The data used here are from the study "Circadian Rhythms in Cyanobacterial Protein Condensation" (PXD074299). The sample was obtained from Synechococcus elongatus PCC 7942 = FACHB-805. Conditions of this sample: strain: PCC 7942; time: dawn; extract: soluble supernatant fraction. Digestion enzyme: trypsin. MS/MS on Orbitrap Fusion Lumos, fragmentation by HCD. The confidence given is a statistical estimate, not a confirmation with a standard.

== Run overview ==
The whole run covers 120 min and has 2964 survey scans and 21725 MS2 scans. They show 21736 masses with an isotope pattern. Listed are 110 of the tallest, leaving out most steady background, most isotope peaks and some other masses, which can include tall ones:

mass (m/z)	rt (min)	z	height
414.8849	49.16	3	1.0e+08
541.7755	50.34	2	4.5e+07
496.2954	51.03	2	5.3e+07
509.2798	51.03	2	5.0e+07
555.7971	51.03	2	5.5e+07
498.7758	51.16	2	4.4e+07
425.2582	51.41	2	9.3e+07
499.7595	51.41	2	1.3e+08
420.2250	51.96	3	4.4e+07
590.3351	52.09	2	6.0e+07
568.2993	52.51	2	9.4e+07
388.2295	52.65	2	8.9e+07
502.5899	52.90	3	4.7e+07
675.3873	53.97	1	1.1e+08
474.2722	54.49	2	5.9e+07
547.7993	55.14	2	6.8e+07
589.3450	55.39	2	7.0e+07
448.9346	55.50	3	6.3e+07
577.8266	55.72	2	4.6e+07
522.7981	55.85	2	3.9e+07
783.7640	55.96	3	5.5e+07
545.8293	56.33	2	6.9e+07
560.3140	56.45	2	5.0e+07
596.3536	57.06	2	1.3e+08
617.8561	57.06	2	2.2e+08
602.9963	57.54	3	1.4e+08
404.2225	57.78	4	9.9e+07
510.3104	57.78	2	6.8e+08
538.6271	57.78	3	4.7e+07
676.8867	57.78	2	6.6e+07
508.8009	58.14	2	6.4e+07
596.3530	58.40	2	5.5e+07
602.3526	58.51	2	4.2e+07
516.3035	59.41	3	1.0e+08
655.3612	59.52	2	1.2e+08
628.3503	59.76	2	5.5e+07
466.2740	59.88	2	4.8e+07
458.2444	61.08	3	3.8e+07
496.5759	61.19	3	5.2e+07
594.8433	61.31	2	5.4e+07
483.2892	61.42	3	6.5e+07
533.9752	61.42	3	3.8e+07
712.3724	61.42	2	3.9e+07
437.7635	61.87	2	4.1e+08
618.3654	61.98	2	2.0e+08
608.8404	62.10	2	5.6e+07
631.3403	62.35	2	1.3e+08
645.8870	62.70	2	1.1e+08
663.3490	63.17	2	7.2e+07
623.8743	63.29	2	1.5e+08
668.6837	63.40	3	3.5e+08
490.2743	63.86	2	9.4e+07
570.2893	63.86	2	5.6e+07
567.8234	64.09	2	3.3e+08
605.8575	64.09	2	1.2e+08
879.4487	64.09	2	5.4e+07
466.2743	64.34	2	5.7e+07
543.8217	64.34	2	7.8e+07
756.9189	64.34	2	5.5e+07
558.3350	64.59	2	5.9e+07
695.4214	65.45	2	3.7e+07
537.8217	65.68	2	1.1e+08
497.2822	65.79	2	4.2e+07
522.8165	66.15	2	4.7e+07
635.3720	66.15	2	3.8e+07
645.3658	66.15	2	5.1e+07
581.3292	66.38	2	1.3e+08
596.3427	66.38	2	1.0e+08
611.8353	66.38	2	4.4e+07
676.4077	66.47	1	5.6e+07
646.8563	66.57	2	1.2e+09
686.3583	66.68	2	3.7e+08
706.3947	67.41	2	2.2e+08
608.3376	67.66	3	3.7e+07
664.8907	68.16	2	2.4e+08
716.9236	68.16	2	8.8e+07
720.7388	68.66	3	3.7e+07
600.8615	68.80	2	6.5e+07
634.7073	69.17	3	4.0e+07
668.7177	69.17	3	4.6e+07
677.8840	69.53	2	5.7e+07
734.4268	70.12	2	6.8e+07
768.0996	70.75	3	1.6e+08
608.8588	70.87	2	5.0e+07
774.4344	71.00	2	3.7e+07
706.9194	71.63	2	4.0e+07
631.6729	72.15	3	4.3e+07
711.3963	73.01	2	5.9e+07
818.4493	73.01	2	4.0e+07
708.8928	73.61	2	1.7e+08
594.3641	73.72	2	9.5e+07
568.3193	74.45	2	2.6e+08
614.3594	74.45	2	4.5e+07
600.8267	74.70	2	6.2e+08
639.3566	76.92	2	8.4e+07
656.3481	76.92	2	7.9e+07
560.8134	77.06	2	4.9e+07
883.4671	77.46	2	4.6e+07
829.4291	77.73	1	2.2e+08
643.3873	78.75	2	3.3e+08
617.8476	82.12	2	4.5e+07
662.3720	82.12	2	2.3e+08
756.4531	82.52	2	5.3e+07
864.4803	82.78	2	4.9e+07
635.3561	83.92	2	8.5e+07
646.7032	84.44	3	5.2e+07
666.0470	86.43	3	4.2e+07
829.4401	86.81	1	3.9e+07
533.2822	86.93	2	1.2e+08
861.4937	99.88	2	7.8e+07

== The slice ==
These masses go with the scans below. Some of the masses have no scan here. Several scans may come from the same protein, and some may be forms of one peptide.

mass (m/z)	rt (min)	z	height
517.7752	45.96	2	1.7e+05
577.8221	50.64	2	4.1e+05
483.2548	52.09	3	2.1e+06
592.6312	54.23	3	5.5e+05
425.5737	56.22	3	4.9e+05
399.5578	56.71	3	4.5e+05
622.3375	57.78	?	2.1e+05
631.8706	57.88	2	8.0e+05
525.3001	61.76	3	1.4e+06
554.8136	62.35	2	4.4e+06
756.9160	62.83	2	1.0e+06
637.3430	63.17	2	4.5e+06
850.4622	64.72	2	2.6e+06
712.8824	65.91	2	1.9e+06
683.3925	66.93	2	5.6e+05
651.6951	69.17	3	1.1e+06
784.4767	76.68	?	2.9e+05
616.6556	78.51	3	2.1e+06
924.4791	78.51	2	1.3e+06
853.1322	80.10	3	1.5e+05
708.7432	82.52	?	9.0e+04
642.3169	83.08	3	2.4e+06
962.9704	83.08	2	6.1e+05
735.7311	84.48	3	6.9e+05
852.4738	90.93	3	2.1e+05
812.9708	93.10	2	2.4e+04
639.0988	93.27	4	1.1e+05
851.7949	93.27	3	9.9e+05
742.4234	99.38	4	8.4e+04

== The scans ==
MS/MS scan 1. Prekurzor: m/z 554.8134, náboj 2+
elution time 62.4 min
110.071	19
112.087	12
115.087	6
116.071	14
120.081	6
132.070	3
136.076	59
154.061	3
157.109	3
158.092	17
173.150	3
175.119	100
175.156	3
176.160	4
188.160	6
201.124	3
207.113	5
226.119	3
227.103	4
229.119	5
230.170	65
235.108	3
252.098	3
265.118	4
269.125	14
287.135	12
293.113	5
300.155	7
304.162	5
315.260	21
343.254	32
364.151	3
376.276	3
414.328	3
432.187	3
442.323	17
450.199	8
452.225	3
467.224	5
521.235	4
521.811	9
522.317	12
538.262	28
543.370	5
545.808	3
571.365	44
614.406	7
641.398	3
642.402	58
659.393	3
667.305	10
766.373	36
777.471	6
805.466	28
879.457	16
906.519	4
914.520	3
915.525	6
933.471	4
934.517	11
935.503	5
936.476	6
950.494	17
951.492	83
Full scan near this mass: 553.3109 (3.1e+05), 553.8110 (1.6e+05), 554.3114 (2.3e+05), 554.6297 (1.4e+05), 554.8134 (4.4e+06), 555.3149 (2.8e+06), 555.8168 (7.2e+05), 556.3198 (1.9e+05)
Peak annotations:
m/z 175.119: y1 +R
m/z 304.162: y2 +E
m/z 467.224: y3 +Y
m/z 538.262: y4 +A
m/z 667.305: y5 +E
m/z 766.373: y6 +V
m/z 343.254: b1 +(+229.16)-I
m/z 442.323: b2 +V
m/z 571.365: b3 +E
m/z 642.402: b4 +A
m/z 805.466: b5 +Y
m/z 934.517: b6 +E
m/z 157.109: y1-H2O
m/z 158.092: y1-NH3
m/z 287.135: y2-NH3
m/z 450.199: y3-NH3
m/z 521.235: y4-NH3
m/z 315.260: a1
m/z 414.328: a2
m/z 543.370: a3
m/z 614.406: a4
m/z 777.471: a5
m/z 906.519: a6
m/z 545.808: p-H2O(2+)
m/z 201.124: internal-VE-CO
m/z 207.113: internal-AY-CO
m/z 229.119: internal-VE
m/z 235.108: internal-AY
m/z 265.118: internal-YE-CO
m/z 293.113: internal-YE
m/z 300.155: internal-VEA
m/z 364.151: internal-EAY
m/z 112.087: Imm-R-NH3
m/z 136.076: Imm-Y
m/z 230.170: tag ion
Proposed peptide: (+229.16)-IVEAYER
Estimated confidence: high
Could also be: none in contention

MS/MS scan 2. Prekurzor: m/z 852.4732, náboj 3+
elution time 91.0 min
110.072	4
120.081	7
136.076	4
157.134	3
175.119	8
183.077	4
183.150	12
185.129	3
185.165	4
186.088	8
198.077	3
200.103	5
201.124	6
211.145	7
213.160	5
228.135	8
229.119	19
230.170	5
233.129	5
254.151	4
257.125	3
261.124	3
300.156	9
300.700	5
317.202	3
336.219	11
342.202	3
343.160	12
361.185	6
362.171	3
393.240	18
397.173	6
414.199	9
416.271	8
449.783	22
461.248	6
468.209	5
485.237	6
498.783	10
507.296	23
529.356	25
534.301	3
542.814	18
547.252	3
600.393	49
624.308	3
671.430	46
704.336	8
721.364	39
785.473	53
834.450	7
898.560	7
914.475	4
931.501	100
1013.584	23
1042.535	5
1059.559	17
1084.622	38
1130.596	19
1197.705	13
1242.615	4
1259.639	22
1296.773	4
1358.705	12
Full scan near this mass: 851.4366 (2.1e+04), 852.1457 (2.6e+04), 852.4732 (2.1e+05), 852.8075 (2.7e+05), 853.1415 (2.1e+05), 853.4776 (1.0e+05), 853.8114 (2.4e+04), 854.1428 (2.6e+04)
Peak annotations:
m/z 175.119: y1 +R
m/z 461.248: y4 +TNA
m/z 624.308: y5 +Y
m/z 721.364: y6 +P
m/z 361.185: y6(2+)
m/z 834.450: y7 +L
m/z 931.501: y8 +P
m/z 1059.559: y9 +Q
m/z 1130.596: y10 +A
m/z 1259.639: y11 +E
m/z 1358.705: y12 +V
m/z 317.202: b1 +(+229.16)-S
m/z 416.271: b2 +V
m/z 529.356: b3 +L
m/z 600.393: b4 +A
m/z 671.430: b5 +A
m/z 785.473: b6 +N
m/z 898.560: b7 +L
m/z 1013.584: b8 +D
m/z 1084.622: b9 +A
m/z 1197.705: b10 +L
m/z 1296.773: b11 +V
m/z 704.336: y6-NH3
m/z 914.475: y8-NH3
m/z 1042.535: y9-NH3
m/z 1242.615: y11-NH3
m/z 157.134: internal-LA-CO
m/z 183.150: internal-PL-CO
m/z 185.129: internal-LA
m/z 185.165: internal-VL-CO
m/z 186.088: internal-AN
m/z 200.103: internal-AQ
m/z 201.124: internal-LD-CO
m/z 211.145: internal-PL
m/z 213.160: internal-VL
m/z 228.135: internal-NL
m/z 229.119: internal-LD
m/z 233.129: internal-PY-CO
m/z 257.125: internal-AAN
m/z 261.124: internal-PY
m/z 300.156: internal-LDA
m/z 342.202: internal-LVE
m/z 343.160: internal-NLD
m/z 362.171: internal-PYT
m/z 414.199: internal-ANLD
m/z 547.252: internal-PYTNA
m/z 136.076: Imm-Y
m/z 230.170: tag ion
Proposed peptide: (+229.16)-SVLAANLDALVEAQPLPYTNAR
Estimated confidence: high
Could also be: none in contention

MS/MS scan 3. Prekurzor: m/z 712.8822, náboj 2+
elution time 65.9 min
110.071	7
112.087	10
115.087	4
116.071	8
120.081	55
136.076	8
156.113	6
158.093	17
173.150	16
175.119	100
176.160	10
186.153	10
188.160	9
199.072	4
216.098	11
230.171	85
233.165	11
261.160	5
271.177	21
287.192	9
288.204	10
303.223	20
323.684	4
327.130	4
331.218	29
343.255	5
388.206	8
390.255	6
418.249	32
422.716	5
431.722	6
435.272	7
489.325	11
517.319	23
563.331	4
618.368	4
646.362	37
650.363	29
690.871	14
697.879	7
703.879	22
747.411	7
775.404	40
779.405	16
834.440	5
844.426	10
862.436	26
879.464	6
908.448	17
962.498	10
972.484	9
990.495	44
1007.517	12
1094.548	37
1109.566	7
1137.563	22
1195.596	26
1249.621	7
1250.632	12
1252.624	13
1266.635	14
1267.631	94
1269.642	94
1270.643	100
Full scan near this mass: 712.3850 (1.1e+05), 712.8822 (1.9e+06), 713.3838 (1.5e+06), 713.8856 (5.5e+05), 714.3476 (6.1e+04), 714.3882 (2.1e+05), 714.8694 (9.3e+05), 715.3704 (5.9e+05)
Peak annotations:
m/z 175.119: y1 +R
m/z 288.204: y2 +L
m/z 435.272: y3 +F
m/z 563.331: y4 +Q
m/z 650.363: y5 +S
m/z 779.405: y6 +E
m/z 908.448: y7 +E
m/z 1007.517: y8 +V
m/z 1094.548: y9 +S
m/z 331.218: b1 +(+229.16)-T
m/z 418.249: b2 +S
m/z 517.319: b3 +V
m/z 646.362: b4 +E
m/z 775.404: b5 +E
m/z 862.436: b6 +S
m/z 990.495: b7 +Q
m/z 1137.563: b8 +F
m/z 158.093: y1-NH3
m/z 271.177: y2-NH3
m/z 844.426: b6-H2O
m/z 972.484: b7-H2O
m/z 303.223: a1
m/z 390.255: a2
m/z 489.325: a3
m/z 618.368: a4
m/z 747.411: a5
m/z 834.440: a6
m/z 962.498: a7
m/z 1109.566: a8
m/z 703.879: p-H2O(2+)
m/z 216.098: internal-SQ
m/z 233.165: internal-FL-CO
m/z 261.160: internal-FL
m/z 112.087: Imm-R-NH3
m/z 120.081: Imm-F
m/z 230.171: tag ion
Proposed peptide: (+229.16)-TSVEESQFLR
Estimated confidence: high
Could also be: none in contention

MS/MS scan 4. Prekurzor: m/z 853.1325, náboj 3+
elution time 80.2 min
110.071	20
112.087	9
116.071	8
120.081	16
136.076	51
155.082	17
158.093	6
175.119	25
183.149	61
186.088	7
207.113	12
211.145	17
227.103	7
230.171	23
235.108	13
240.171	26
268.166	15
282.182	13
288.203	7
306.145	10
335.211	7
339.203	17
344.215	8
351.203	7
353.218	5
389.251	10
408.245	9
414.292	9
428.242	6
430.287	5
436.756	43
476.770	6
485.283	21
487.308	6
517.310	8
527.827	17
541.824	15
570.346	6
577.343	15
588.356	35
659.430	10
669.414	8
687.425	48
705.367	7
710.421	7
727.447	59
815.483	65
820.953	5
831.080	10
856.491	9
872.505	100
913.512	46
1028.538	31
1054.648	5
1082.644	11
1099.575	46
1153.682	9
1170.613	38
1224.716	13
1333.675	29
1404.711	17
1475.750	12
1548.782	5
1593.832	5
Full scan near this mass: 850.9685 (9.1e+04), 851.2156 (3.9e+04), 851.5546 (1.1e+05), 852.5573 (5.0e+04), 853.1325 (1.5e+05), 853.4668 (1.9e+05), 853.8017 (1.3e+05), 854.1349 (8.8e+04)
Peak annotations:
m/z 175.119: y1 +R
m/z 288.203: y2 +L
m/z 389.251: y3 +T
m/z 517.310: y4 +Q
m/z 727.447: y6 +PL
m/z 856.491: y7 +E
m/z 913.512: y8 +G
m/z 1028.538: y9 +D
m/z 1099.575: y10 +A
m/z 1170.613: y11 +A
m/z 1333.675: y12 +Y
m/z 1404.711: y13 +A
m/z 1475.750: y14 +A
m/z 430.287: b2 +(+229.16)-SL
m/z 487.308: b3 +G
m/z 588.356: b4 +T
m/z 687.425: b5 +V
m/z 815.483: b6 +Q
m/z 872.505: b7 +G
m/z 1082.644: b9 +PI
m/z 1153.682: b10 +A
m/z 1224.716: b11 +A
m/z 158.093: y1-NH3
m/z 710.421: y6-NH3
m/z 570.346: b4-H2O
m/z 669.414: b5-H2O
m/z 659.430: a5
m/z 1054.648: a9
m/z 155.082: internal-GP
m/z 183.149: internal-PI-CO
m/z 186.088: internal-QG
m/z 207.113: internal-AY-CO
m/z 211.145: internal-PI
m/z 227.103: internal-EP
m/z 235.108: internal-AY
m/z 268.166: internal-GPI
m/z 282.182: internal-PIA
m/z 306.145: internal-AAY
m/z 339.203: internal-PLQ
m/z 353.218: internal-PIAA
m/z 112.087: Imm-R-NH3
m/z 136.076: Imm-Y
m/z 230.171: tag ion
Proposed peptide: (+229.16)-SLGTVQGPIAAYAADGEPLQTLR
Estimated confidence: high
Could also be: none in contention

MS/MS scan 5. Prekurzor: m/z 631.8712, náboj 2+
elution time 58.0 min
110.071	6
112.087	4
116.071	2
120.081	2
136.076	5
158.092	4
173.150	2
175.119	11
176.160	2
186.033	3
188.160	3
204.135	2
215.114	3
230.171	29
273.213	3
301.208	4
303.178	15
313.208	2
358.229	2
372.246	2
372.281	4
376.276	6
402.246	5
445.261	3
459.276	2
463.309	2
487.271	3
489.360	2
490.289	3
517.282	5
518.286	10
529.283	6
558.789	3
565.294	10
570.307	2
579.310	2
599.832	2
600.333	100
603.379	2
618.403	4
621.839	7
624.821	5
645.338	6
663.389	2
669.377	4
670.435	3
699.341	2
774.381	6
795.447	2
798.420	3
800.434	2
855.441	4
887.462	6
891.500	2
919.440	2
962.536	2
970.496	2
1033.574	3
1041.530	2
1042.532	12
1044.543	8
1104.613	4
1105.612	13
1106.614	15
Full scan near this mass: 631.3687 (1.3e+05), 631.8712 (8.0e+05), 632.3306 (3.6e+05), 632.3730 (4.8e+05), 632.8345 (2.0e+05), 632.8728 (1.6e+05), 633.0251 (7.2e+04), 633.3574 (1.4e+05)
Peak annotations:
m/z 376.276: y1 +K(+229.16)
m/z 489.360: y2 +I
m/z 618.403: y3 +E
m/z 891.500: y6 +SAD
m/z 962.536: y7 +A
m/z 301.208: b1 +(+229.16)-A
m/z 372.246: b2 +A
m/z 459.276: b3 +S
m/z 645.338: b5 +AD
m/z 774.381: b6 +E
m/z 887.462: b7 +I
m/z 273.213: a1
m/z 230.171: tag ion
Proposed peptide: (+229.16)-AASADEIK(+229.16)
Estimated confidence: fairly high
Could also be: none in contention

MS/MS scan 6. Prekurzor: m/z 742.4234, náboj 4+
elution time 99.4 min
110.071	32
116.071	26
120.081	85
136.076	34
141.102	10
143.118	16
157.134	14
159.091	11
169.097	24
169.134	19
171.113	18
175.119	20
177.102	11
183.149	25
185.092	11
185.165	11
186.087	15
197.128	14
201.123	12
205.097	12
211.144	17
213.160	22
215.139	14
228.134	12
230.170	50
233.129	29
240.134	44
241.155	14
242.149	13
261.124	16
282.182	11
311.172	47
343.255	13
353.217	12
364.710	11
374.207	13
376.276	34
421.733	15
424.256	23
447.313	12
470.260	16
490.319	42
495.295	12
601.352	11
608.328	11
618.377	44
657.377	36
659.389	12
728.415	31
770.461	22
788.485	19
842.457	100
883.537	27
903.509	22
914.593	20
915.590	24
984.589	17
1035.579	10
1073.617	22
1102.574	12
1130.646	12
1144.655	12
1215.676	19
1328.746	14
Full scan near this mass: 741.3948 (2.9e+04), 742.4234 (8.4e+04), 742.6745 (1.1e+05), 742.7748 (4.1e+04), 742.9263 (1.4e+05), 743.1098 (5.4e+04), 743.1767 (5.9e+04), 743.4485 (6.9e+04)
Peak annotations:
m/z 376.276: y1 +K(+229.16)
m/z 490.319: y2 +N
m/z 618.377: y3 +Q
m/z 788.485: y5 +GI
m/z 903.509: y6 +D
m/z 1073.617: y8 +GL
m/z 1144.655: y9 +A
m/z 343.255: b1 +(+229.16)-L
m/z 657.377: b5
m/z 728.415: b6 +A
m/z 842.457: b7 +N
m/z 1102.574: b9 +PY
m/z 1328.746: b11 +LL
m/z 601.352: y3-NH3
m/z 240.134: internal-PAA
m/z 242.149: internal-AGL
m/z 282.182: internal-LPA
m/z 311.172: internal-PAAA
m/z 353.217: internal-LPAA
m/z 374.207: internal-PYL
m/z 424.256: internal-PAAAI
m/z 495.295: internal-PAAAIA
m/z 136.076: Imm-Y
m/z 230.170: tag ion
Proposed peptide: (+229.16)-LADGAANPYLLPAAAIAAGLDGIQNK(+229.16)
Estimated confidence: high
Could also be: none in contention

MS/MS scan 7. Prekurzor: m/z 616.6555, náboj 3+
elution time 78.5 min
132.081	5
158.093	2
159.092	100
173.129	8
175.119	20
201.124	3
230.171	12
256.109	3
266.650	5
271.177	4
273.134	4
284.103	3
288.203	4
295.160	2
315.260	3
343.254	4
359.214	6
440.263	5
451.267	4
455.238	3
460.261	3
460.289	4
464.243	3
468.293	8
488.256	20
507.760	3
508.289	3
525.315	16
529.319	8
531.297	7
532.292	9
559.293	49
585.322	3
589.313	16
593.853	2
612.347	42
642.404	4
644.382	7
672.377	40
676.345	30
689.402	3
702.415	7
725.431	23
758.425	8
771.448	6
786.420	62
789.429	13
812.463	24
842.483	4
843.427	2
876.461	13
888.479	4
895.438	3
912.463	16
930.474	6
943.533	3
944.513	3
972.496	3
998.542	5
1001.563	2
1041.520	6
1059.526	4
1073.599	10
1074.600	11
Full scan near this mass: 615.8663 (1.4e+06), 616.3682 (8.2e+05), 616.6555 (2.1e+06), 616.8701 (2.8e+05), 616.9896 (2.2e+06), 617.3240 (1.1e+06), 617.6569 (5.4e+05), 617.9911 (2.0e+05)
Peak annotations:
m/z 175.119: y1 +R
m/z 288.203: y2 +L
m/z 532.292: y4 +PM(+15.99)
m/z 266.650: y4(2+)
m/z 589.313: y5 +G
m/z 295.160: y5(2+)
m/z 676.345: y6 +S
m/z 789.429: y7 +L
m/z 876.461: y8 +S
m/z 359.214: b1 +(+229.16)-E
m/z 488.256: b2 +E
m/z 559.293: b3 +A
m/z 672.377: b4 +L
m/z 786.420: b5 +N
m/z 972.496: b6 +W
m/z 1059.526: b7 +S
m/z 158.093: y1-NH3
m/z 271.177: y2-NH3
m/z 468.293: y4-CH4SO
m/z 525.315: y5-CH4SO
m/z 612.347: y6-CH4SO
m/z 725.431: y7-CH4SO
m/z 812.463: y8-CH4SO
m/z 998.542: y9-CH4SO
m/z 1041.520: b7-H2O
m/z 460.261: a2
m/z 531.297: a3
m/z 644.382: a4
m/z 758.425: a5
m/z 944.513: a6
m/z 173.129: internal-SL-CO
m/z 201.124: internal-SL
m/z 159.092: Imm-W
m/z 230.171: tag ion
Proposed peptide: (+229.16)-EEALNWSLSGPM(+15.99)LR
Estimated confidence: high
Could also be: none in contention
Likely also present: (+229.16)-LADLEATLR, 2+, precursor 615.87. Ions: y4 460.289, b3 529.319, b4 642.404, y6 702.415, b5 771.448, b6 842.483, y8 888.479, b7 943.533

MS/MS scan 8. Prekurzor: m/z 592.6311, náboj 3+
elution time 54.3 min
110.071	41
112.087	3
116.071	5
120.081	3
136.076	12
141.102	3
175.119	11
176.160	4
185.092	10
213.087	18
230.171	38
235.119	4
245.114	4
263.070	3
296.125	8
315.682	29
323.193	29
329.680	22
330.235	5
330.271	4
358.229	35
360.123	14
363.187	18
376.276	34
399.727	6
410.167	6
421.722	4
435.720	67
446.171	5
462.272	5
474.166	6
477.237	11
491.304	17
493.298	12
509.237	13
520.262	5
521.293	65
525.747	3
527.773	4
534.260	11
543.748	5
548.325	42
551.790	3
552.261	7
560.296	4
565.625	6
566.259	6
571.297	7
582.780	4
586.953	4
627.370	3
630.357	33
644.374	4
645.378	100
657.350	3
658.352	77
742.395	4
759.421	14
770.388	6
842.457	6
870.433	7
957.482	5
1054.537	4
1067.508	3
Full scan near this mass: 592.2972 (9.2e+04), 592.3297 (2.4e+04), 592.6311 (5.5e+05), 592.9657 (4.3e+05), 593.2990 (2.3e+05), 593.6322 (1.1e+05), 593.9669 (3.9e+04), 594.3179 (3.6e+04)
Peak annotations:
m/z 376.276: y1 +K(+229.16)
m/z 491.304: y2 +D
m/z 548.325: y3 +G
m/z 645.378: y4 +P
m/z 323.193: y4(2+)
m/z 759.421: y5 +N
m/z 358.229: b1 +(+229.16)-Q
m/z 521.293: b2 +Y
m/z 658.352: b3 +H
m/z 329.680: b3(2+)
m/z 870.433: b5 +PD
m/z 435.720: b5(2+)
m/z 509.237: b6(2+) +M(+15.99)
m/z 566.259: b7(2+) +N
m/z 627.370: y4-H2O
m/z 742.395: y5-NH3
m/z 842.457: y6-CH4SO
m/z 957.482: y7-CH4SO
m/z 1054.537: y8-CH4SO
m/z 1067.508: b7-CH4SO
m/z 330.235: a1
m/z 493.298: a2
m/z 630.357: a3
m/z 571.297: p-CH4SO(3+)
m/z 586.953: p-NH3(3+)
m/z 185.092: internal-PD-CO
m/z 213.087: internal-PD
m/z 235.119: internal-HP
m/z 263.070: internal-DM(+15.99)
m/z 360.123: internal-PDM(+15.99)
m/z 474.166: internal-PDM(+15.99)N
m/z 110.071: Imm-H
m/z 136.076: Imm-Y
m/z 230.171: tag ion
Proposed peptide: (+229.16)-QYHPDM(+15.99)NPGDK(+229.16)
Estimated confidence: high
Could also be: none in contention

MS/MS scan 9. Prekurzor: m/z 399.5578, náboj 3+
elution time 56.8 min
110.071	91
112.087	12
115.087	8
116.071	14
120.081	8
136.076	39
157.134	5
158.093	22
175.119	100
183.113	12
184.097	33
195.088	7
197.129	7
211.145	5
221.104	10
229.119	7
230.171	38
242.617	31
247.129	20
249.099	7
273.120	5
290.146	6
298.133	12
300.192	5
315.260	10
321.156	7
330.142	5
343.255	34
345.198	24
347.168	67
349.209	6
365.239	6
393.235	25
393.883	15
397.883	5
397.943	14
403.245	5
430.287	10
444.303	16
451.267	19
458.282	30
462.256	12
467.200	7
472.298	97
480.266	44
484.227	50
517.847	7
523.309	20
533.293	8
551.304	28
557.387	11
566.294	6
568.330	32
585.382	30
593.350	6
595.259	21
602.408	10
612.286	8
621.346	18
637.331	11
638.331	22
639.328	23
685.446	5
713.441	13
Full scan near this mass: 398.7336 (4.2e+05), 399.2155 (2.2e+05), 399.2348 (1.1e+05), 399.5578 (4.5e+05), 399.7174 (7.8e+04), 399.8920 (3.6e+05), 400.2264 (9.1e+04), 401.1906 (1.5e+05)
Peak annotations:
m/z 175.119: y1 +R
m/z 290.146: y2 +D
m/z 347.168: y3 +G
m/z 484.227: y4 +H
m/z 242.617: y4(2+)
m/z 612.286: y5 +Q
m/z 343.255: b1 +(+229.16)-L
m/z 472.298: b2 +E
m/z 585.382: b3 +L
m/z 713.441: b4 +Q
m/z 158.093: y1-NH3
m/z 273.120: y2-NH3
m/z 330.142: y3-NH3
m/z 467.200: y4-NH3
m/z 595.259: y5-NH3
m/z 298.133: y5-NH3(2+)
m/z 315.260: a1
m/z 444.303: a2
m/z 557.387: a3
m/z 685.446: a4
m/z 393.883: p-NH3(3+)
m/z 195.088: internal-HG
m/z 110.071: Imm-H
m/z 112.087: Imm-R-NH3
m/z 230.171: tag ion
Proposed peptide: (+229.16)-LELQHGDR
Estimated confidence: high
Could also be: none in contention

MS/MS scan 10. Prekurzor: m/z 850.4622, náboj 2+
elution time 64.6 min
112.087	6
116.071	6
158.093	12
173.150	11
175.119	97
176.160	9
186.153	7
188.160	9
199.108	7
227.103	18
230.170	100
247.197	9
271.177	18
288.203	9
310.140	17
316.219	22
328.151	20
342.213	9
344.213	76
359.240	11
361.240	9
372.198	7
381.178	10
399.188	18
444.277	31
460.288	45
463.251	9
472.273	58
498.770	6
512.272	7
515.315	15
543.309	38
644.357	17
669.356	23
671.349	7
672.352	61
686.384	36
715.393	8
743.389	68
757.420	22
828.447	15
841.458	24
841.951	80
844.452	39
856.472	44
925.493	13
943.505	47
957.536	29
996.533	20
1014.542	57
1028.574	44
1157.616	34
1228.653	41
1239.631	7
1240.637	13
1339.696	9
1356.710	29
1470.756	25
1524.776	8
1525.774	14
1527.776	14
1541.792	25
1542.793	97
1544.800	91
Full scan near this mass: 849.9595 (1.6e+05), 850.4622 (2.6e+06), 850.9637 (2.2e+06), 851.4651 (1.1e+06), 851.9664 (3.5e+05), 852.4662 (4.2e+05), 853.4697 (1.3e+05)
Peak annotations:
m/z 175.119: y1 +R
m/z 288.203: y2 +L
m/z 359.240: y3 +A
m/z 460.288: y4 +T
m/z 686.384: y6 +PE
m/z 757.420: y7 +A
m/z 844.452: y8 +S
m/z 957.536: y9 +L
m/z 1028.574: y10 +A
m/z 1157.616: y11 +E
m/z 1228.653: y12 +A
m/z 1356.710: y13 +Q
m/z 344.213: b1 +(+229.16)-N
m/z 472.273: b2 +Q
m/z 543.309: b3 +A
m/z 672.352: b4 +E
m/z 743.389: b5 +A
m/z 856.472: b6 +L
m/z 943.505: b7 +S
m/z 1014.542: b8 +A
m/z 1240.637: b10 +PE
m/z 158.093: y1-NH3
m/z 271.177: y2-NH3
m/z 342.213: y3-NH3
m/z 669.356: y6-NH3
m/z 1339.696: y13-NH3
m/z 925.493: b7-H2O
m/z 996.533: b8-H2O
m/z 316.219: a1
m/z 444.277: a2
m/z 515.315: a3
m/z 644.357: a4
m/z 715.393: a5
m/z 841.458: p-H2O(2+)
m/z 841.951: p-NH3(2+)
m/z 199.108: internal-PE-CO
m/z 227.103: internal-PE
m/z 310.140: internal-PET-H2O
m/z 328.151: internal-PET
m/z 399.188: internal-APET
m/z 512.272: internal-PETAL
m/z 112.087: Imm-R-NH3
m/z 230.170: tag ion
Proposed peptide: (+229.16)-NQAEALSAPETALR
Estimated confidence: high
Could also be: none in contention

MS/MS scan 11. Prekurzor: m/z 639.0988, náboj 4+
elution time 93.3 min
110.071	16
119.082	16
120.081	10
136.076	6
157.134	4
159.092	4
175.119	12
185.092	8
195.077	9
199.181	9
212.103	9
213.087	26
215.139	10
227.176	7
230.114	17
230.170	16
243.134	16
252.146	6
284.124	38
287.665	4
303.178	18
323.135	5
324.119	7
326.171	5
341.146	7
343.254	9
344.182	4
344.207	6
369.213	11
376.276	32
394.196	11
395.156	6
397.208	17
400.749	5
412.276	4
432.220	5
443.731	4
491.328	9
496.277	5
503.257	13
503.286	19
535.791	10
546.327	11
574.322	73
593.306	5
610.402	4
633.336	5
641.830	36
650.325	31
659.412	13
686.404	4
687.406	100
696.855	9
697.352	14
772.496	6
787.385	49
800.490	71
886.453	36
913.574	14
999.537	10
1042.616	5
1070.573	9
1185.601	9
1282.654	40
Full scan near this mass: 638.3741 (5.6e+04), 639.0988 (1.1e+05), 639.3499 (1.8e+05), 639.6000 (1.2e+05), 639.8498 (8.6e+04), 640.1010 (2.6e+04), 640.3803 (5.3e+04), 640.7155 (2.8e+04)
Peak annotations:
m/z 175.119: y1 +R
m/z 303.178: y2 +Q
m/z 432.220: y3 +E
m/z 503.257: y4 +A
m/z 650.325: y5 +F
m/z 787.385: y6 +H
m/z 394.196: y6(2+)
m/z 886.453: y7 +V
m/z 443.731: y7(2+)
m/z 999.537: y8 +I
m/z 1070.573: y9 +A
m/z 535.791: y9(2+)
m/z 1185.601: y10 +D
m/z 593.306: y10(2+)
m/z 1282.654: y11 +P
m/z 641.830: y11(2+)
m/z 343.254: b1 +(+229.16)-L
m/z 503.286: b2 +C(+57.02)
m/z 574.322: b3 +A
m/z 687.406: b4 +L
m/z 800.490: b5 +L
m/z 913.574: b6 +L
m/z 1042.616: b7 +E
m/z 696.855: y12-H2O(2+)
m/z 697.352: y12-NH3(2+)
m/z 546.327: a3
m/z 659.412: a4
m/z 772.496: a5
m/z 185.092: internal-PD-CO
m/z 199.181: internal-LL-CO
m/z 212.103: internal-TQ-H2O
m/z 213.087: internal-PD
m/z 215.139: internal-LE-CO
m/z 227.176: internal-LL
m/z 230.114: internal-TQ
m/z 243.134: internal-LE
m/z 284.124: internal-PDA
m/z 326.171: internal-LET-H2O
m/z 341.146: internal-QPD
m/z 344.182: internal-LET
m/z 397.208: internal-PDAI
m/z 496.277: internal-PDAIV
m/z 633.336: internal-PDAIVH
m/z 110.071: Imm-H
m/z 120.081: Imm-F
m/z 230.170: tag ion
Proposed peptide: (+229.16)-LC(+57.02)ALLLETQPDAIVHFAEQR
Estimated confidence: high
Could also be: none in contention

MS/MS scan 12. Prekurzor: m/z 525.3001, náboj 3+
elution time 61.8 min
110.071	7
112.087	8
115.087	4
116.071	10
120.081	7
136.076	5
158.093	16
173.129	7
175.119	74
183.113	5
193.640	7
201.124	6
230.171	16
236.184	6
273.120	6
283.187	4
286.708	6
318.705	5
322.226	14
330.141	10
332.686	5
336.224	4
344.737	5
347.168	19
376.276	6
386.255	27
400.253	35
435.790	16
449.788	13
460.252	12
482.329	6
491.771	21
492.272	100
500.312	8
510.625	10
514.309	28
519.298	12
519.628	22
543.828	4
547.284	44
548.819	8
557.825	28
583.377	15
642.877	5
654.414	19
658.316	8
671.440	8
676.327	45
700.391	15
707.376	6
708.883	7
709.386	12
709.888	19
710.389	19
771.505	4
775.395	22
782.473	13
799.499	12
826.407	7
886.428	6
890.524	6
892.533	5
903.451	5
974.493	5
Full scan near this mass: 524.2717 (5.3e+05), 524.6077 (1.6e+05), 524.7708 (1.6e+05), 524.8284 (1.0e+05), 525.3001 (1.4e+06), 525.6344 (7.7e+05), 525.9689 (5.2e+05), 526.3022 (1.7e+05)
Peak annotations:
m/z 175.119: y1 +R
m/z 347.168: y3 +GD
m/z 460.252: y4 +L
m/z 547.284: y5 +S
m/z 676.327: y6 +E
m/z 775.395: y7 +V
m/z 903.451: y8 +Q
m/z 974.493: y9 +A
m/z 193.640: b1(2+) +(+229.16)-R
m/z 671.440: b4 +LTA
m/z 336.224: b4(2+)
m/z 799.499: b5 +Q
m/z 400.253: b5(2+)
m/z 449.788: b6(2+) +V
m/z 514.309: b7(2+) +E
m/z 557.825: b8(2+) +S
m/z 642.877: b10(2+) +LG
m/z 700.391: b11(2+) +D
m/z 158.093: y1-NH3
m/z 273.120: y2-NH3
m/z 330.141: y3-NH3
m/z 658.316: y6-H2O
m/z 886.428: y8-NH3
m/z 482.329: b2-NH3
m/z 583.377: b3-NH3
m/z 654.414: b4-NH3
m/z 782.473: b5-NH3
m/z 548.819: b8-H2O(2+)
m/z 771.505: a5
m/z 519.298: p-H2O(3+)
m/z 519.628: p-NH3(3+)
m/z 173.129: internal-SL-CO
m/z 183.113: internal-SL-H2O
m/z 201.124: internal-SL
m/z 112.087: Imm-R-NH3
m/z 230.171: tag ion
Proposed peptide: (+229.16)-RLTAQVESLGDR
Estimated confidence: high
Could also be: none in contention

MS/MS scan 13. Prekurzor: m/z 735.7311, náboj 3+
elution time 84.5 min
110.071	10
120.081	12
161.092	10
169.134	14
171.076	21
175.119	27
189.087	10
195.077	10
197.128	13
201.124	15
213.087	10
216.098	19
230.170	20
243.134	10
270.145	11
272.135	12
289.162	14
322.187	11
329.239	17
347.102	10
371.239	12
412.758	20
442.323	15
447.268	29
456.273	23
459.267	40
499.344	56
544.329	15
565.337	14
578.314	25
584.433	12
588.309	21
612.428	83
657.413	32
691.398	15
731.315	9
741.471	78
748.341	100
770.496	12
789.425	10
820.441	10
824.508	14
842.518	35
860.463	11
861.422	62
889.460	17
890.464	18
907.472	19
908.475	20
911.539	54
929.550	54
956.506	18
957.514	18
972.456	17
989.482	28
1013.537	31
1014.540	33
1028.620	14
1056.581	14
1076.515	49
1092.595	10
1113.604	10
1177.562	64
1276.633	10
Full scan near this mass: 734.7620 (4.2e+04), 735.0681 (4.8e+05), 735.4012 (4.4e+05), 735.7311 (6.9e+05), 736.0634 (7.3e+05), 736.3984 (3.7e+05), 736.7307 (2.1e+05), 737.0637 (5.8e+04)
Peak annotations:
m/z 175.119: y1 +R
m/z 289.162: y2 +N
m/z 459.267: y4 +GL
m/z 588.309: y5 +E
m/z 748.341: y6 +C(+57.02)
m/z 861.422: y7 +I
m/z 989.482: y8 +Q
m/z 1076.515: y9 +S
m/z 1177.562: y10 +T
m/z 1276.633: y11 +V
m/z 329.239: b1 +(+229.16)-V
m/z 442.323: b2 +L
m/z 499.344: b3 +G
m/z 612.428: b4 +L
m/z 741.471: b5 +E
m/z 842.518: b6 +T
m/z 929.550: b7 +S
m/z 1028.620: b8 +V
m/z 272.135: y2-NH3
m/z 731.315: y6-NH3
m/z 972.456: y8-NH3
m/z 824.508: b6-H2O
m/z 911.539: b7-H2O
m/z 584.433: a4
m/z 161.092: internal-TS-CO
m/z 171.076: internal-TS-H2O
m/z 189.087: internal-TS
m/z 201.124: internal-VT
m/z 216.098: internal-SQ
m/z 243.134: internal-LE
m/z 347.102: internal-C(+57.02)EG
m/z 230.170: tag ion
Proposed peptide: (+229.16)-VLGLETSVTSQIC(+57.02)EGLNR
Estimated confidence: high
Could also be: none in contention

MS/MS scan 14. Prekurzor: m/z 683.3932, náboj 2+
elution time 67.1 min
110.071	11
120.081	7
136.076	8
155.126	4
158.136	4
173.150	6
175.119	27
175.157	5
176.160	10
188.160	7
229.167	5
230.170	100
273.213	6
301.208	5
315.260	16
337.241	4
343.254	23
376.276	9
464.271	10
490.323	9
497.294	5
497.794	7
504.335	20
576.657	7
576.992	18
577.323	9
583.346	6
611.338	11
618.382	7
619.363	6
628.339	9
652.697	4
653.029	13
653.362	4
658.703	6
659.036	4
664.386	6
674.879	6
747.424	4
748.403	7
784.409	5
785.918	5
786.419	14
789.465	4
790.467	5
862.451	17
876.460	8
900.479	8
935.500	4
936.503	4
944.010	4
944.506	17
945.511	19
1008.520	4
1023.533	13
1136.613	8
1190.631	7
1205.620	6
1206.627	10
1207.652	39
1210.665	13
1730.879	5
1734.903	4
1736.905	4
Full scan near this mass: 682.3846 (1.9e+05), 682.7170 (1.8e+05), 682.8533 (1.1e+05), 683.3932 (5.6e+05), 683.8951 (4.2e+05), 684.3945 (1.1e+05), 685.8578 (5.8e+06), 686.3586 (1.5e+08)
Peak annotations:
m/z 376.276: y1 +K(+229.16)
m/z 504.335: y2 +Q
m/z 619.363: y3 +D
m/z 748.403: y4 +E
m/z 876.460: y5 +Q
m/z 1023.533: y6 +F
m/z 343.254: b1 +(+229.16)-L
m/z 490.323: b2 +F
m/z 618.382: b3 +Q
m/z 747.424: b4 +E
m/z 862.451: b5 +D
m/z 315.260: a1
m/z 674.879: p-NH3(2+)
m/z 120.081: Imm-F
m/z 230.170: tag ion
Proposed peptide: (+229.16)-LFQEDQK(+229.16)
Estimated confidence: high
Could also be: none in contention

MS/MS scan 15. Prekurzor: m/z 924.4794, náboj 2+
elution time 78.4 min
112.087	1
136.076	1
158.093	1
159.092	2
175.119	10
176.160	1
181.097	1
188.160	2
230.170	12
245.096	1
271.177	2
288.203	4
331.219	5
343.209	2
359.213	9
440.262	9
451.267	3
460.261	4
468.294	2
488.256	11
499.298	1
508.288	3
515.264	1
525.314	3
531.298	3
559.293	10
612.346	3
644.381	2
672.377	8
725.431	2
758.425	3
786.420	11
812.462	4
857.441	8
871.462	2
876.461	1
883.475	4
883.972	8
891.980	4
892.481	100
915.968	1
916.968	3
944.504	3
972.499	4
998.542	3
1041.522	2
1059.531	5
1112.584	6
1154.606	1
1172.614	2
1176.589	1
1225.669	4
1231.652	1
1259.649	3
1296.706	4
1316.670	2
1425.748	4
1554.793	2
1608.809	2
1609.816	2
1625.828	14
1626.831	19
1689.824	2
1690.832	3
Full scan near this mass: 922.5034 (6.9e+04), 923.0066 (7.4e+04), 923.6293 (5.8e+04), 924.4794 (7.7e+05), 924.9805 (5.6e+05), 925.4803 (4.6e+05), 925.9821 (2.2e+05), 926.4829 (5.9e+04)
Same neutral mass as scan 7, at another charge and at about the same time. The peaks in common include scan 7's b3, b4, b5, b6, b7, y1, y2 and y8.
Peak annotations:
m/z 175.119: y1 +R
m/z 288.203: y2 +L
m/z 876.461: y8
m/z 1176.589: y10 +NW
m/z 359.213: b1 +(+229.16)-E
m/z 488.256: b2 +E
m/z 559.293: b3 +A
m/z 672.377: b4 +L
m/z 786.420: b5 +N
m/z 972.499: b6 +W
m/z 1059.531: b7 +S
m/z 1172.614: b8 +L
m/z 1259.649: b9 +S
m/z 1316.670: b10 +G
m/z 158.093: y1-NH3
m/z 271.177: y2-NH3
m/z 468.294: y4-CH4SO
m/z 515.264: y4-NH3
m/z 525.314: y5-CH4SO
m/z 612.346: y6-CH4SO
m/z 725.431: y7-CH4SO
m/z 812.462: y8-CH4SO
m/z 998.542: y9-CH4SO
m/z 1112.584: y10-CH4SO
m/z 1225.669: y11-CH4SO
m/z 1296.706: y12-CH4SO
m/z 1425.748: y13-CH4SO
m/z 1041.522: b7-H2O
m/z 1154.606: b8-H2O
m/z 331.219: a1
m/z 460.261: a2
m/z 531.298: a3
m/z 644.381: a4
m/z 758.425: a5
m/z 944.504: a6
m/z 1231.652: a9
m/z 892.481: p-CH4SO(2+)
m/z 915.968: p-NH3(2+)
m/z 112.087: Imm-R-NH3
m/z 159.092: Imm-W
m/z 230.170: tag ion
Proposed peptide: (+229.16)-EEALNWSLSGPM(+15.99)LR
Estimated confidence: high
Could also be: none in contention

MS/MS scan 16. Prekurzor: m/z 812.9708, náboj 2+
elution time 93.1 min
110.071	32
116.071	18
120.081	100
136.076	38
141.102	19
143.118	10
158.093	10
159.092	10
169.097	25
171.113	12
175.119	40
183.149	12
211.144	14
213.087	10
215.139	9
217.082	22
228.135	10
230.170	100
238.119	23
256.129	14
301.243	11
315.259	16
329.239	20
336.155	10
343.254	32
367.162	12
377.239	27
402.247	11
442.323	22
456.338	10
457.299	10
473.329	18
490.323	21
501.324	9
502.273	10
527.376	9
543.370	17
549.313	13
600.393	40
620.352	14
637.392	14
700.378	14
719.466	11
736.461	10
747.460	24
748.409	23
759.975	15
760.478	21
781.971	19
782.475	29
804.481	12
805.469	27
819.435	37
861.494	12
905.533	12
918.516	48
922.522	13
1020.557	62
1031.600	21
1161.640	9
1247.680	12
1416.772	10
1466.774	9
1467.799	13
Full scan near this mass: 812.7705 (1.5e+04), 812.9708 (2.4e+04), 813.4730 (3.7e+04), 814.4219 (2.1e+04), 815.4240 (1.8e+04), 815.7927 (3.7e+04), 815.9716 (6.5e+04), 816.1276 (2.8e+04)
Peak annotations: no ion series assigned
Proposed peptide: none found

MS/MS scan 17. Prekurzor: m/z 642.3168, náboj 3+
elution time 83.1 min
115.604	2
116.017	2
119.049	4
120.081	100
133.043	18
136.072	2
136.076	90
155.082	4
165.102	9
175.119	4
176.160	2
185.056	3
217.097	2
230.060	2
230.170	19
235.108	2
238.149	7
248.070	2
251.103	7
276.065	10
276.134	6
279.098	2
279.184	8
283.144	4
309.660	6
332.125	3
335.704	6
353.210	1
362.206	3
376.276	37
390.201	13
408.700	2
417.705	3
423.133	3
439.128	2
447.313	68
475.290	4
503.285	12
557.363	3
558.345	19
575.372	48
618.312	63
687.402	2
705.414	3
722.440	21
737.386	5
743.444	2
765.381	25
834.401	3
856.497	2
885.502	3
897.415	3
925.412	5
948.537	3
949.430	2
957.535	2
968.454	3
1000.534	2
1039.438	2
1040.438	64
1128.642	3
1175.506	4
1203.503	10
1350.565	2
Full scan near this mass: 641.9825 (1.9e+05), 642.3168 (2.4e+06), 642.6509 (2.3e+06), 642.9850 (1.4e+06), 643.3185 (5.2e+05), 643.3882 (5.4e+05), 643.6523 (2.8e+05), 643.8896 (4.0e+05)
Peak annotations:
m/z 376.276: y1 +K(+229.16)
m/z 447.313: y2 +A
m/z 575.372: y3 +Q
m/z 722.440: y4 +F
m/z 885.502: y5 +Y
m/z 1000.534: y6 +D
m/z 390.201: b1 +(+229.16)-C(+57.02)
m/z 503.285: b2 +I
m/z 618.312: b3 +D
m/z 765.381: b4 +F
m/z 925.412: b5 +C(+57.02)
m/z 1040.438: b6 +D
m/z 1203.503: b7 +Y
m/z 1350.565: b8 +F
m/z 557.363: y3-H2O
m/z 558.345: y3-NH3
m/z 705.414: y4-NH3
m/z 353.210: y4-NH3(2+)
m/z 362.206: a1
m/z 475.290: a2
m/z 737.386: a4
m/z 897.415: a5
m/z 1175.506: a7
m/z 248.070: internal-C(+57.02)D-CO
m/z 251.103: internal-DY-CO
m/z 276.065: internal-C(+57.02)D
m/z 276.134: internal-FQ
m/z 279.098: internal-DY
m/z 423.133: internal-DFC(+57.02)
m/z 439.128: internal-C(+57.02)DY
m/z 120.081: Imm-F
m/z 133.043: Imm-C(cam)
m/z 136.076: Imm-Y
m/z 230.170: tag ion
Proposed peptide: (+229.16)-C(+57.02)IDFC(+57.02)DYFQAK(+229.16)
Estimated confidence: high
Could also be: none in contention

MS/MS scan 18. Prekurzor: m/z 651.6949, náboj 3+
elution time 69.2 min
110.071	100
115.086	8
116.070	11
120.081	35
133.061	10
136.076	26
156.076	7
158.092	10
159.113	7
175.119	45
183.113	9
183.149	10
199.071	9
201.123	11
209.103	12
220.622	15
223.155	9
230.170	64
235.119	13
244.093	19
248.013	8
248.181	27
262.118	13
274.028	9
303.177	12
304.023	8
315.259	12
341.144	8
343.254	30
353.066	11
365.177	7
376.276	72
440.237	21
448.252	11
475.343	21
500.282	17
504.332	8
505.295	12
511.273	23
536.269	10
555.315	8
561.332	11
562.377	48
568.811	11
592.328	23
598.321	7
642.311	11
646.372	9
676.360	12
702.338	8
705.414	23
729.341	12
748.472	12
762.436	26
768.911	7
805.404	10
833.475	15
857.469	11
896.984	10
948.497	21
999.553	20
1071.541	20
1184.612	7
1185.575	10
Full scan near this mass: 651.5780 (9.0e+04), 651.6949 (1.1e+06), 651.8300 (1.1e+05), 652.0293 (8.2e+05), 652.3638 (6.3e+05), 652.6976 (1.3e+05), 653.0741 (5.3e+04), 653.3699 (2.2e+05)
Peak annotations:
m/z 376.276: y1 +K(+229.16)
m/z 475.343: y2 +V
m/z 562.377: y3 +S
m/z 748.472: y5 +SV
m/z 505.295: b2 +(+229.16)-FQ
m/z 592.328: b3 +S
m/z 705.414: b4 +I
m/z 762.436: b5 +G
m/z 833.475: b6 +A
m/z 948.497: b7 +D
m/z 244.093: internal-GAD
m/z 120.081: Imm-F
m/z 230.170: tag ion
Proposed peptide: (+229.16)-FQSIGADQESVSVK(+229.16)
Estimated confidence: high
Could also be: none in contention
Likely also present: (+229.16)-IPC(+57.02)EINDNPHLAGTLSMAHAGR, 4+, precursor 651.58. Ions: y1 175.119, y3 303.177, y4 440.237, y5 511.273, y6 642.311, y7 729.341, b7 1071.541, y12 1184.612, b8 1185.575

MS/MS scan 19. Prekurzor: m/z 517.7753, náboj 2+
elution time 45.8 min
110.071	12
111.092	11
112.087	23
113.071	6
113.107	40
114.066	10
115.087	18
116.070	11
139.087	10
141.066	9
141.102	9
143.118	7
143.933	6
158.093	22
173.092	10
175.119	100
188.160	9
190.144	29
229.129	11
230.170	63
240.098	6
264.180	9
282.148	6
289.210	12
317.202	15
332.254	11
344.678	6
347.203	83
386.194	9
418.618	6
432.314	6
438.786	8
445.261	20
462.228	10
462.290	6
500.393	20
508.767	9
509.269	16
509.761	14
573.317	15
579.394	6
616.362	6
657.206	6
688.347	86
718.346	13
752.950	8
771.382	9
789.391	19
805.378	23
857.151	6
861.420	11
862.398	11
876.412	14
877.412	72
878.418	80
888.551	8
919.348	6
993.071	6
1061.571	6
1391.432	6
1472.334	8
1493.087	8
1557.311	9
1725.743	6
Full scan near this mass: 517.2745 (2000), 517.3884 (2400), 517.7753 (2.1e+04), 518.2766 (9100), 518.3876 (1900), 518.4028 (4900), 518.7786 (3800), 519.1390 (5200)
Peak annotations:
m/z 175.119: y1 +R
m/z 347.203: y3 +TA
m/z 462.228: y4 +D
m/z 718.346: y6 +QQ
m/z 317.202: b1 +(+229.16)-S
m/z 445.261: b2 +Q
m/z 573.317: b3 +Q
m/z 688.347: b4 +D
m/z 789.391: b5 +T
m/z 158.093: y1-NH3
m/z 229.129: y2-NH3
m/z 771.382: b5-H2O
m/z 289.210: a1
m/z 508.767: p-H2O(2+)
m/z 112.087: Imm-R-NH3
m/z 230.170: tag ion
Proposed peptide: (+229.16)-SQQDTAR
Estimated confidence: high
Could also be: none in contention

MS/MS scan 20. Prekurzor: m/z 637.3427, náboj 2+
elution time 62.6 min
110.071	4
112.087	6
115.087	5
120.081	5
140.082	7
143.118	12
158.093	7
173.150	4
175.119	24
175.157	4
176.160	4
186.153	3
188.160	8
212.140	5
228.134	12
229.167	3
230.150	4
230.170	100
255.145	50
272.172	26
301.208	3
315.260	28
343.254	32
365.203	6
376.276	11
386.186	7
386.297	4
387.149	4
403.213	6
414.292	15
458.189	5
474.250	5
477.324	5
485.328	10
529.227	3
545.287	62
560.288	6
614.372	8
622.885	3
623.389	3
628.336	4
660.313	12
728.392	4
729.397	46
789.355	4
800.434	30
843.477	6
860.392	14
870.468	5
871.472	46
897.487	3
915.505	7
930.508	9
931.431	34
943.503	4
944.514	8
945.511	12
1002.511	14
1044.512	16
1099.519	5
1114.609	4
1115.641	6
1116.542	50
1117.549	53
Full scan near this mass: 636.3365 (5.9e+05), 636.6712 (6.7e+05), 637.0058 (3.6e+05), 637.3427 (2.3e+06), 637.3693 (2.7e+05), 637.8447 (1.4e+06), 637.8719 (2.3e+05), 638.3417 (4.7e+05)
Peak annotations:
m/z 175.119: y1 +R
m/z 272.172: y2 +P
m/z 403.213: y3 +M
m/z 474.250: y4 +A
m/z 545.287: y5 +A
m/z 660.313: y6 +D
m/z 789.355: y7 +E
m/z 860.392: y8 +A
m/z 931.431: y9 +A
m/z 343.254: b1 +(+229.16)-L
m/z 414.292: b2 +A
m/z 485.328: b3 +A
m/z 614.372: b4 +E
m/z 729.397: b5 +D
m/z 800.434: b6 +A
m/z 871.472: b7 +A
m/z 1002.511: b8 +M
m/z 158.093: y1-NH3
m/z 255.145: y2-NH3
m/z 386.186: y3-NH3
m/z 315.260: a1
m/z 386.297: a2
m/z 843.477: a7
m/z 628.336: p-H2O(2+)
m/z 387.149: internal-AAED
m/z 112.087: Imm-R-NH3
m/z 230.170: tag ion
Proposed peptide: (+229.16)-LAAEDAAMPR
Estimated confidence: high
Could also be: none in contention

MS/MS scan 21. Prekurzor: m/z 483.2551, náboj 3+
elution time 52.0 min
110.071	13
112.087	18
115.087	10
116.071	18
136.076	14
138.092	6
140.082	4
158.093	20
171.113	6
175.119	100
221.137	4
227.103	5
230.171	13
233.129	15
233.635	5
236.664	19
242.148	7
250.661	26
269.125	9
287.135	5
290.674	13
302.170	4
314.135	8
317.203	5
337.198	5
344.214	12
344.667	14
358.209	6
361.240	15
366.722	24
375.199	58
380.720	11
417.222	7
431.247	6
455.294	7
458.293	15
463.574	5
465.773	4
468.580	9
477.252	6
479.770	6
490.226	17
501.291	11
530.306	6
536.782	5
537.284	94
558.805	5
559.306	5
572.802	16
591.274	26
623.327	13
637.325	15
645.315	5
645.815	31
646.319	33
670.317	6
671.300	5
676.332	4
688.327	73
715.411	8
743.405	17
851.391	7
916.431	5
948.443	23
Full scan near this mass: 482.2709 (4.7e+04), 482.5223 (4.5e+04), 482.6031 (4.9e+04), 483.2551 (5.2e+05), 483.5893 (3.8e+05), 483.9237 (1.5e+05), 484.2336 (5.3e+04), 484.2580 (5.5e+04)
Peak annotations:
m/z 175.119: y1 +R
m/z 375.199: y3 +AE
m/z 490.226: y4 +D
m/z 591.274: y5 +T
m/z 688.327: y6 +P
m/z 344.667: y6(2+)
m/z 851.391: y7 +Y
m/z 948.443: y8 +P
m/z 344.214: b1 +(+229.16)-N
m/z 250.661: b2(2+) +R
m/z 380.720: b4(2+) +PY
m/z 479.770: b6(2+) +PT
m/z 537.284: b7(2+) +D
m/z 572.802: b8(2+) +A
m/z 637.325: b9(2+) +E
m/z 158.093: y1-NH3
m/z 287.135: y2-NH3
m/z 670.317: y6-H2O
m/z 671.300: y6-NH3
m/z 242.148: b2-NH3(2+)
m/z 290.674: b3-NH3(2+)
m/z 743.405: b4-NH3
m/z 477.252: p-H2O(3+)
m/z 314.135: internal-PTD
m/z 417.222: internal-RPY
m/z 112.087: Imm-R-NH3
m/z 136.076: Imm-Y
m/z 230.171: tag ion
Proposed peptide: (+229.16)-NRPYPTDAER
Estimated confidence: high
Could also be: none in contention

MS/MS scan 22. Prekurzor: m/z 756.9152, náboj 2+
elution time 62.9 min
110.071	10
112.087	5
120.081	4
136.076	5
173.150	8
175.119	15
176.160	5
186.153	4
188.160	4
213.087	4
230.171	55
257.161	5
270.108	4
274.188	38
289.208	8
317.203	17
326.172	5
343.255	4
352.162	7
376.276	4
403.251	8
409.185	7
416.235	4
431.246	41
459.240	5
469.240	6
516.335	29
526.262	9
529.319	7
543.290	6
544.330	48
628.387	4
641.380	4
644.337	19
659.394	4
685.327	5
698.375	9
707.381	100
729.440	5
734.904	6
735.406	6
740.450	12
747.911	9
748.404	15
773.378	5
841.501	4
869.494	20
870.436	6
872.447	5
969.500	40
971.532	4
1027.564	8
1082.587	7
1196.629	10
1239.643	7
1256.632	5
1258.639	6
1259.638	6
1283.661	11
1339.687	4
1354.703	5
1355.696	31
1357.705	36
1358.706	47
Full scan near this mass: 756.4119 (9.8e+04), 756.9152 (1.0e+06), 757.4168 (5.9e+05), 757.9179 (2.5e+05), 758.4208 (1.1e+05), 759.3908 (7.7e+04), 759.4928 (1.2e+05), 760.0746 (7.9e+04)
Peak annotations:
m/z 274.188: y2 +RV
m/z 543.290: y5 +GPD
m/z 644.337: y6 +T
m/z 773.378: y7 +E
m/z 872.447: y8 +V
m/z 969.500: y9 +P
m/z 1082.587: y10 +L
m/z 1196.629: y11 +N
m/z 317.203: b1 +(+229.16)-S
m/z 431.246: b2 +N
m/z 544.330: b3 +L
m/z 641.380: b4 +P
m/z 740.450: b5 +V
m/z 869.494: b6 +E
m/z 1027.564: b8 +TG
m/z 1239.643: b10 +PD
m/z 698.375: b11(2+) +R
m/z 257.161: y2-NH3
m/z 469.240: y4-NH3
m/z 526.262: y5-NH3
m/z 289.208: a1
m/z 403.251: a2
m/z 516.335: a3
m/z 841.501: a6
m/z 747.911: p-H2O(2+)
m/z 748.404: p-NH3(2+)
m/z 213.087: internal-PD
m/z 270.108: internal-GPD
m/z 326.172: internal-PVE
m/z 112.087: Imm-R-NH3
m/z 230.171: tag ion
Proposed peptide: (+229.16)-SNLPVETGPDRV
Estimated confidence: high
Could also be: none in contention

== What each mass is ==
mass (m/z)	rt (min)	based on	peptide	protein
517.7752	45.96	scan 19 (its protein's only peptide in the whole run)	(+229.16)-SQQDTAR	Asparagine synthetase domain-containing protein (Q31NF2) (rests on one peptide)
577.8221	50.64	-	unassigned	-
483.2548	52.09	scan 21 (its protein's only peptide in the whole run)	(+229.16)-NRPYPTDAER	dTDP-4-dehydrorhamnose reductase (Q31LE0) (rests on one peptide)
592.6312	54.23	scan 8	(+229.16)-QYHPDM(+15.99)NPGDK(+229.16)	Heat shock protein DnaJ-like (Q31MA0)
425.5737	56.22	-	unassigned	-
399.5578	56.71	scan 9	(+229.16)-LELQHGDR	Penicillin-binding protein 1A (Q31LN9)
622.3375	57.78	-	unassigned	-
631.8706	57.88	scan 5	(+229.16)-AASADEIK(+229.16)	Heat shock protein DnaJ-like (Q31MA0)
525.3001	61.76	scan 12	(+229.16)-RLTAQVESLGDR	dps
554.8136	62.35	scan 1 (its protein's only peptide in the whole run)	(+229.16)-IVEAYER	PhoH-like protein (Q31MB4) (rests on one peptide)
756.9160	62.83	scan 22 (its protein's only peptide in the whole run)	(+229.16)-SNLPVETGPDRV	rhdA (rests on one peptide)
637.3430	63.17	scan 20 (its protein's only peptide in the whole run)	(+229.16)-LAAEDAAMPR	Uncharacterized protein (Q31MB6) (rests on one peptide)
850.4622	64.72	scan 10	(+229.16)-NQAEALSAPETALR	sqdB
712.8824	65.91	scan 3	(+229.16)-TSVEESQFLR	Uncharacterized protein (Q8GIS8)
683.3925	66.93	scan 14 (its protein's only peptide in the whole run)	(+229.16)-LFQEDQK(+229.16)	Rieske domain-containing protein (Q31LK3) (rests on one peptide)
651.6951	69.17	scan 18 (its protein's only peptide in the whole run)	(+229.16)-FQSIGADQESVSVK(+229.16)	Uncharacterized protein SEF0033 (Q8KPR1) (rests on one peptide)
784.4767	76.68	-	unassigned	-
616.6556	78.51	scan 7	(+229.16)-EEALNWSLSGPM(+15.99)LR	ndhH
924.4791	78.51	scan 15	(+229.16)-EEALNWSLSGPM(+15.99)LR	ndhH
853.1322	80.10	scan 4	(+229.16)-SLGTVQGPIAAYAADGEPLQTLR	Penicillin-binding protein 1A (Q31LN9)
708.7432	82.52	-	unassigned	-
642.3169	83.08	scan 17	(+229.16)-C(+57.02)IDFC(+57.02)DYFQAK(+229.16)	ndhH
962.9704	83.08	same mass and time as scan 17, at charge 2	(+229.16)-C(+57.02)IDFC(+57.02)DYFQAK(+229.16)	ndhH
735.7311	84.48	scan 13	(+229.16)-VLGLETSVTSQIC(+57.02)EGLNR	dps
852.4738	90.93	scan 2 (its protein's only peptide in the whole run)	(+229.16)-SVLAANLDALVEAQPLPYTNAR	txlA (rests on one peptide)
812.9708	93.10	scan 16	unassigned	-
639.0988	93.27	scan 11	(+229.16)-LC(+57.02)ALLLETQPDAIVHFAEQR	sqdB
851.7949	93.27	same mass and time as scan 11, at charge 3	(+229.16)-LC(+57.02)ALLLETQPDAIVHFAEQR	sqdB
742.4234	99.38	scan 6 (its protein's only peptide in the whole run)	(+229.16)-LADGAANPYLLPAAAIAAGLDGIQNK(+229.16)	L-glutamine synthetase (Q31KU3) (rests on one peptide)

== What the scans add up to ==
- Scans 4 and 9: 2 peptides of Penicillin-binding protein 1A (Synpcc7942_2000, Q31LN9). These scans cover residues 115-122 and 178-200 of its 740 residues.
- Scans 5 and 8: 2 peptides of Heat shock protein DnaJ-like (Synpcc7942_1789, Q31MA0). These scans cover residues 18-25 and 34-44 of its 326 residues.
- Scans 7, 15 and 17: 2 peptides of NAD(P)H-quinone oxidoreductase subunit H (ndhH, Q31ME6). These scans cover residues 176-186 and 213-226 of its 394 residues.
- Scans 10 and 11: 2 peptides of SqdB (sqdB, Q54734). These scans cover residues 82-101 and 389-402 of its 402 residues.
- Scans 12 and 13: 2 peptides of DNA protection during starvation protein (dps, Q55024). These scans cover residues 17-34 and 133-144 of its 176 residues.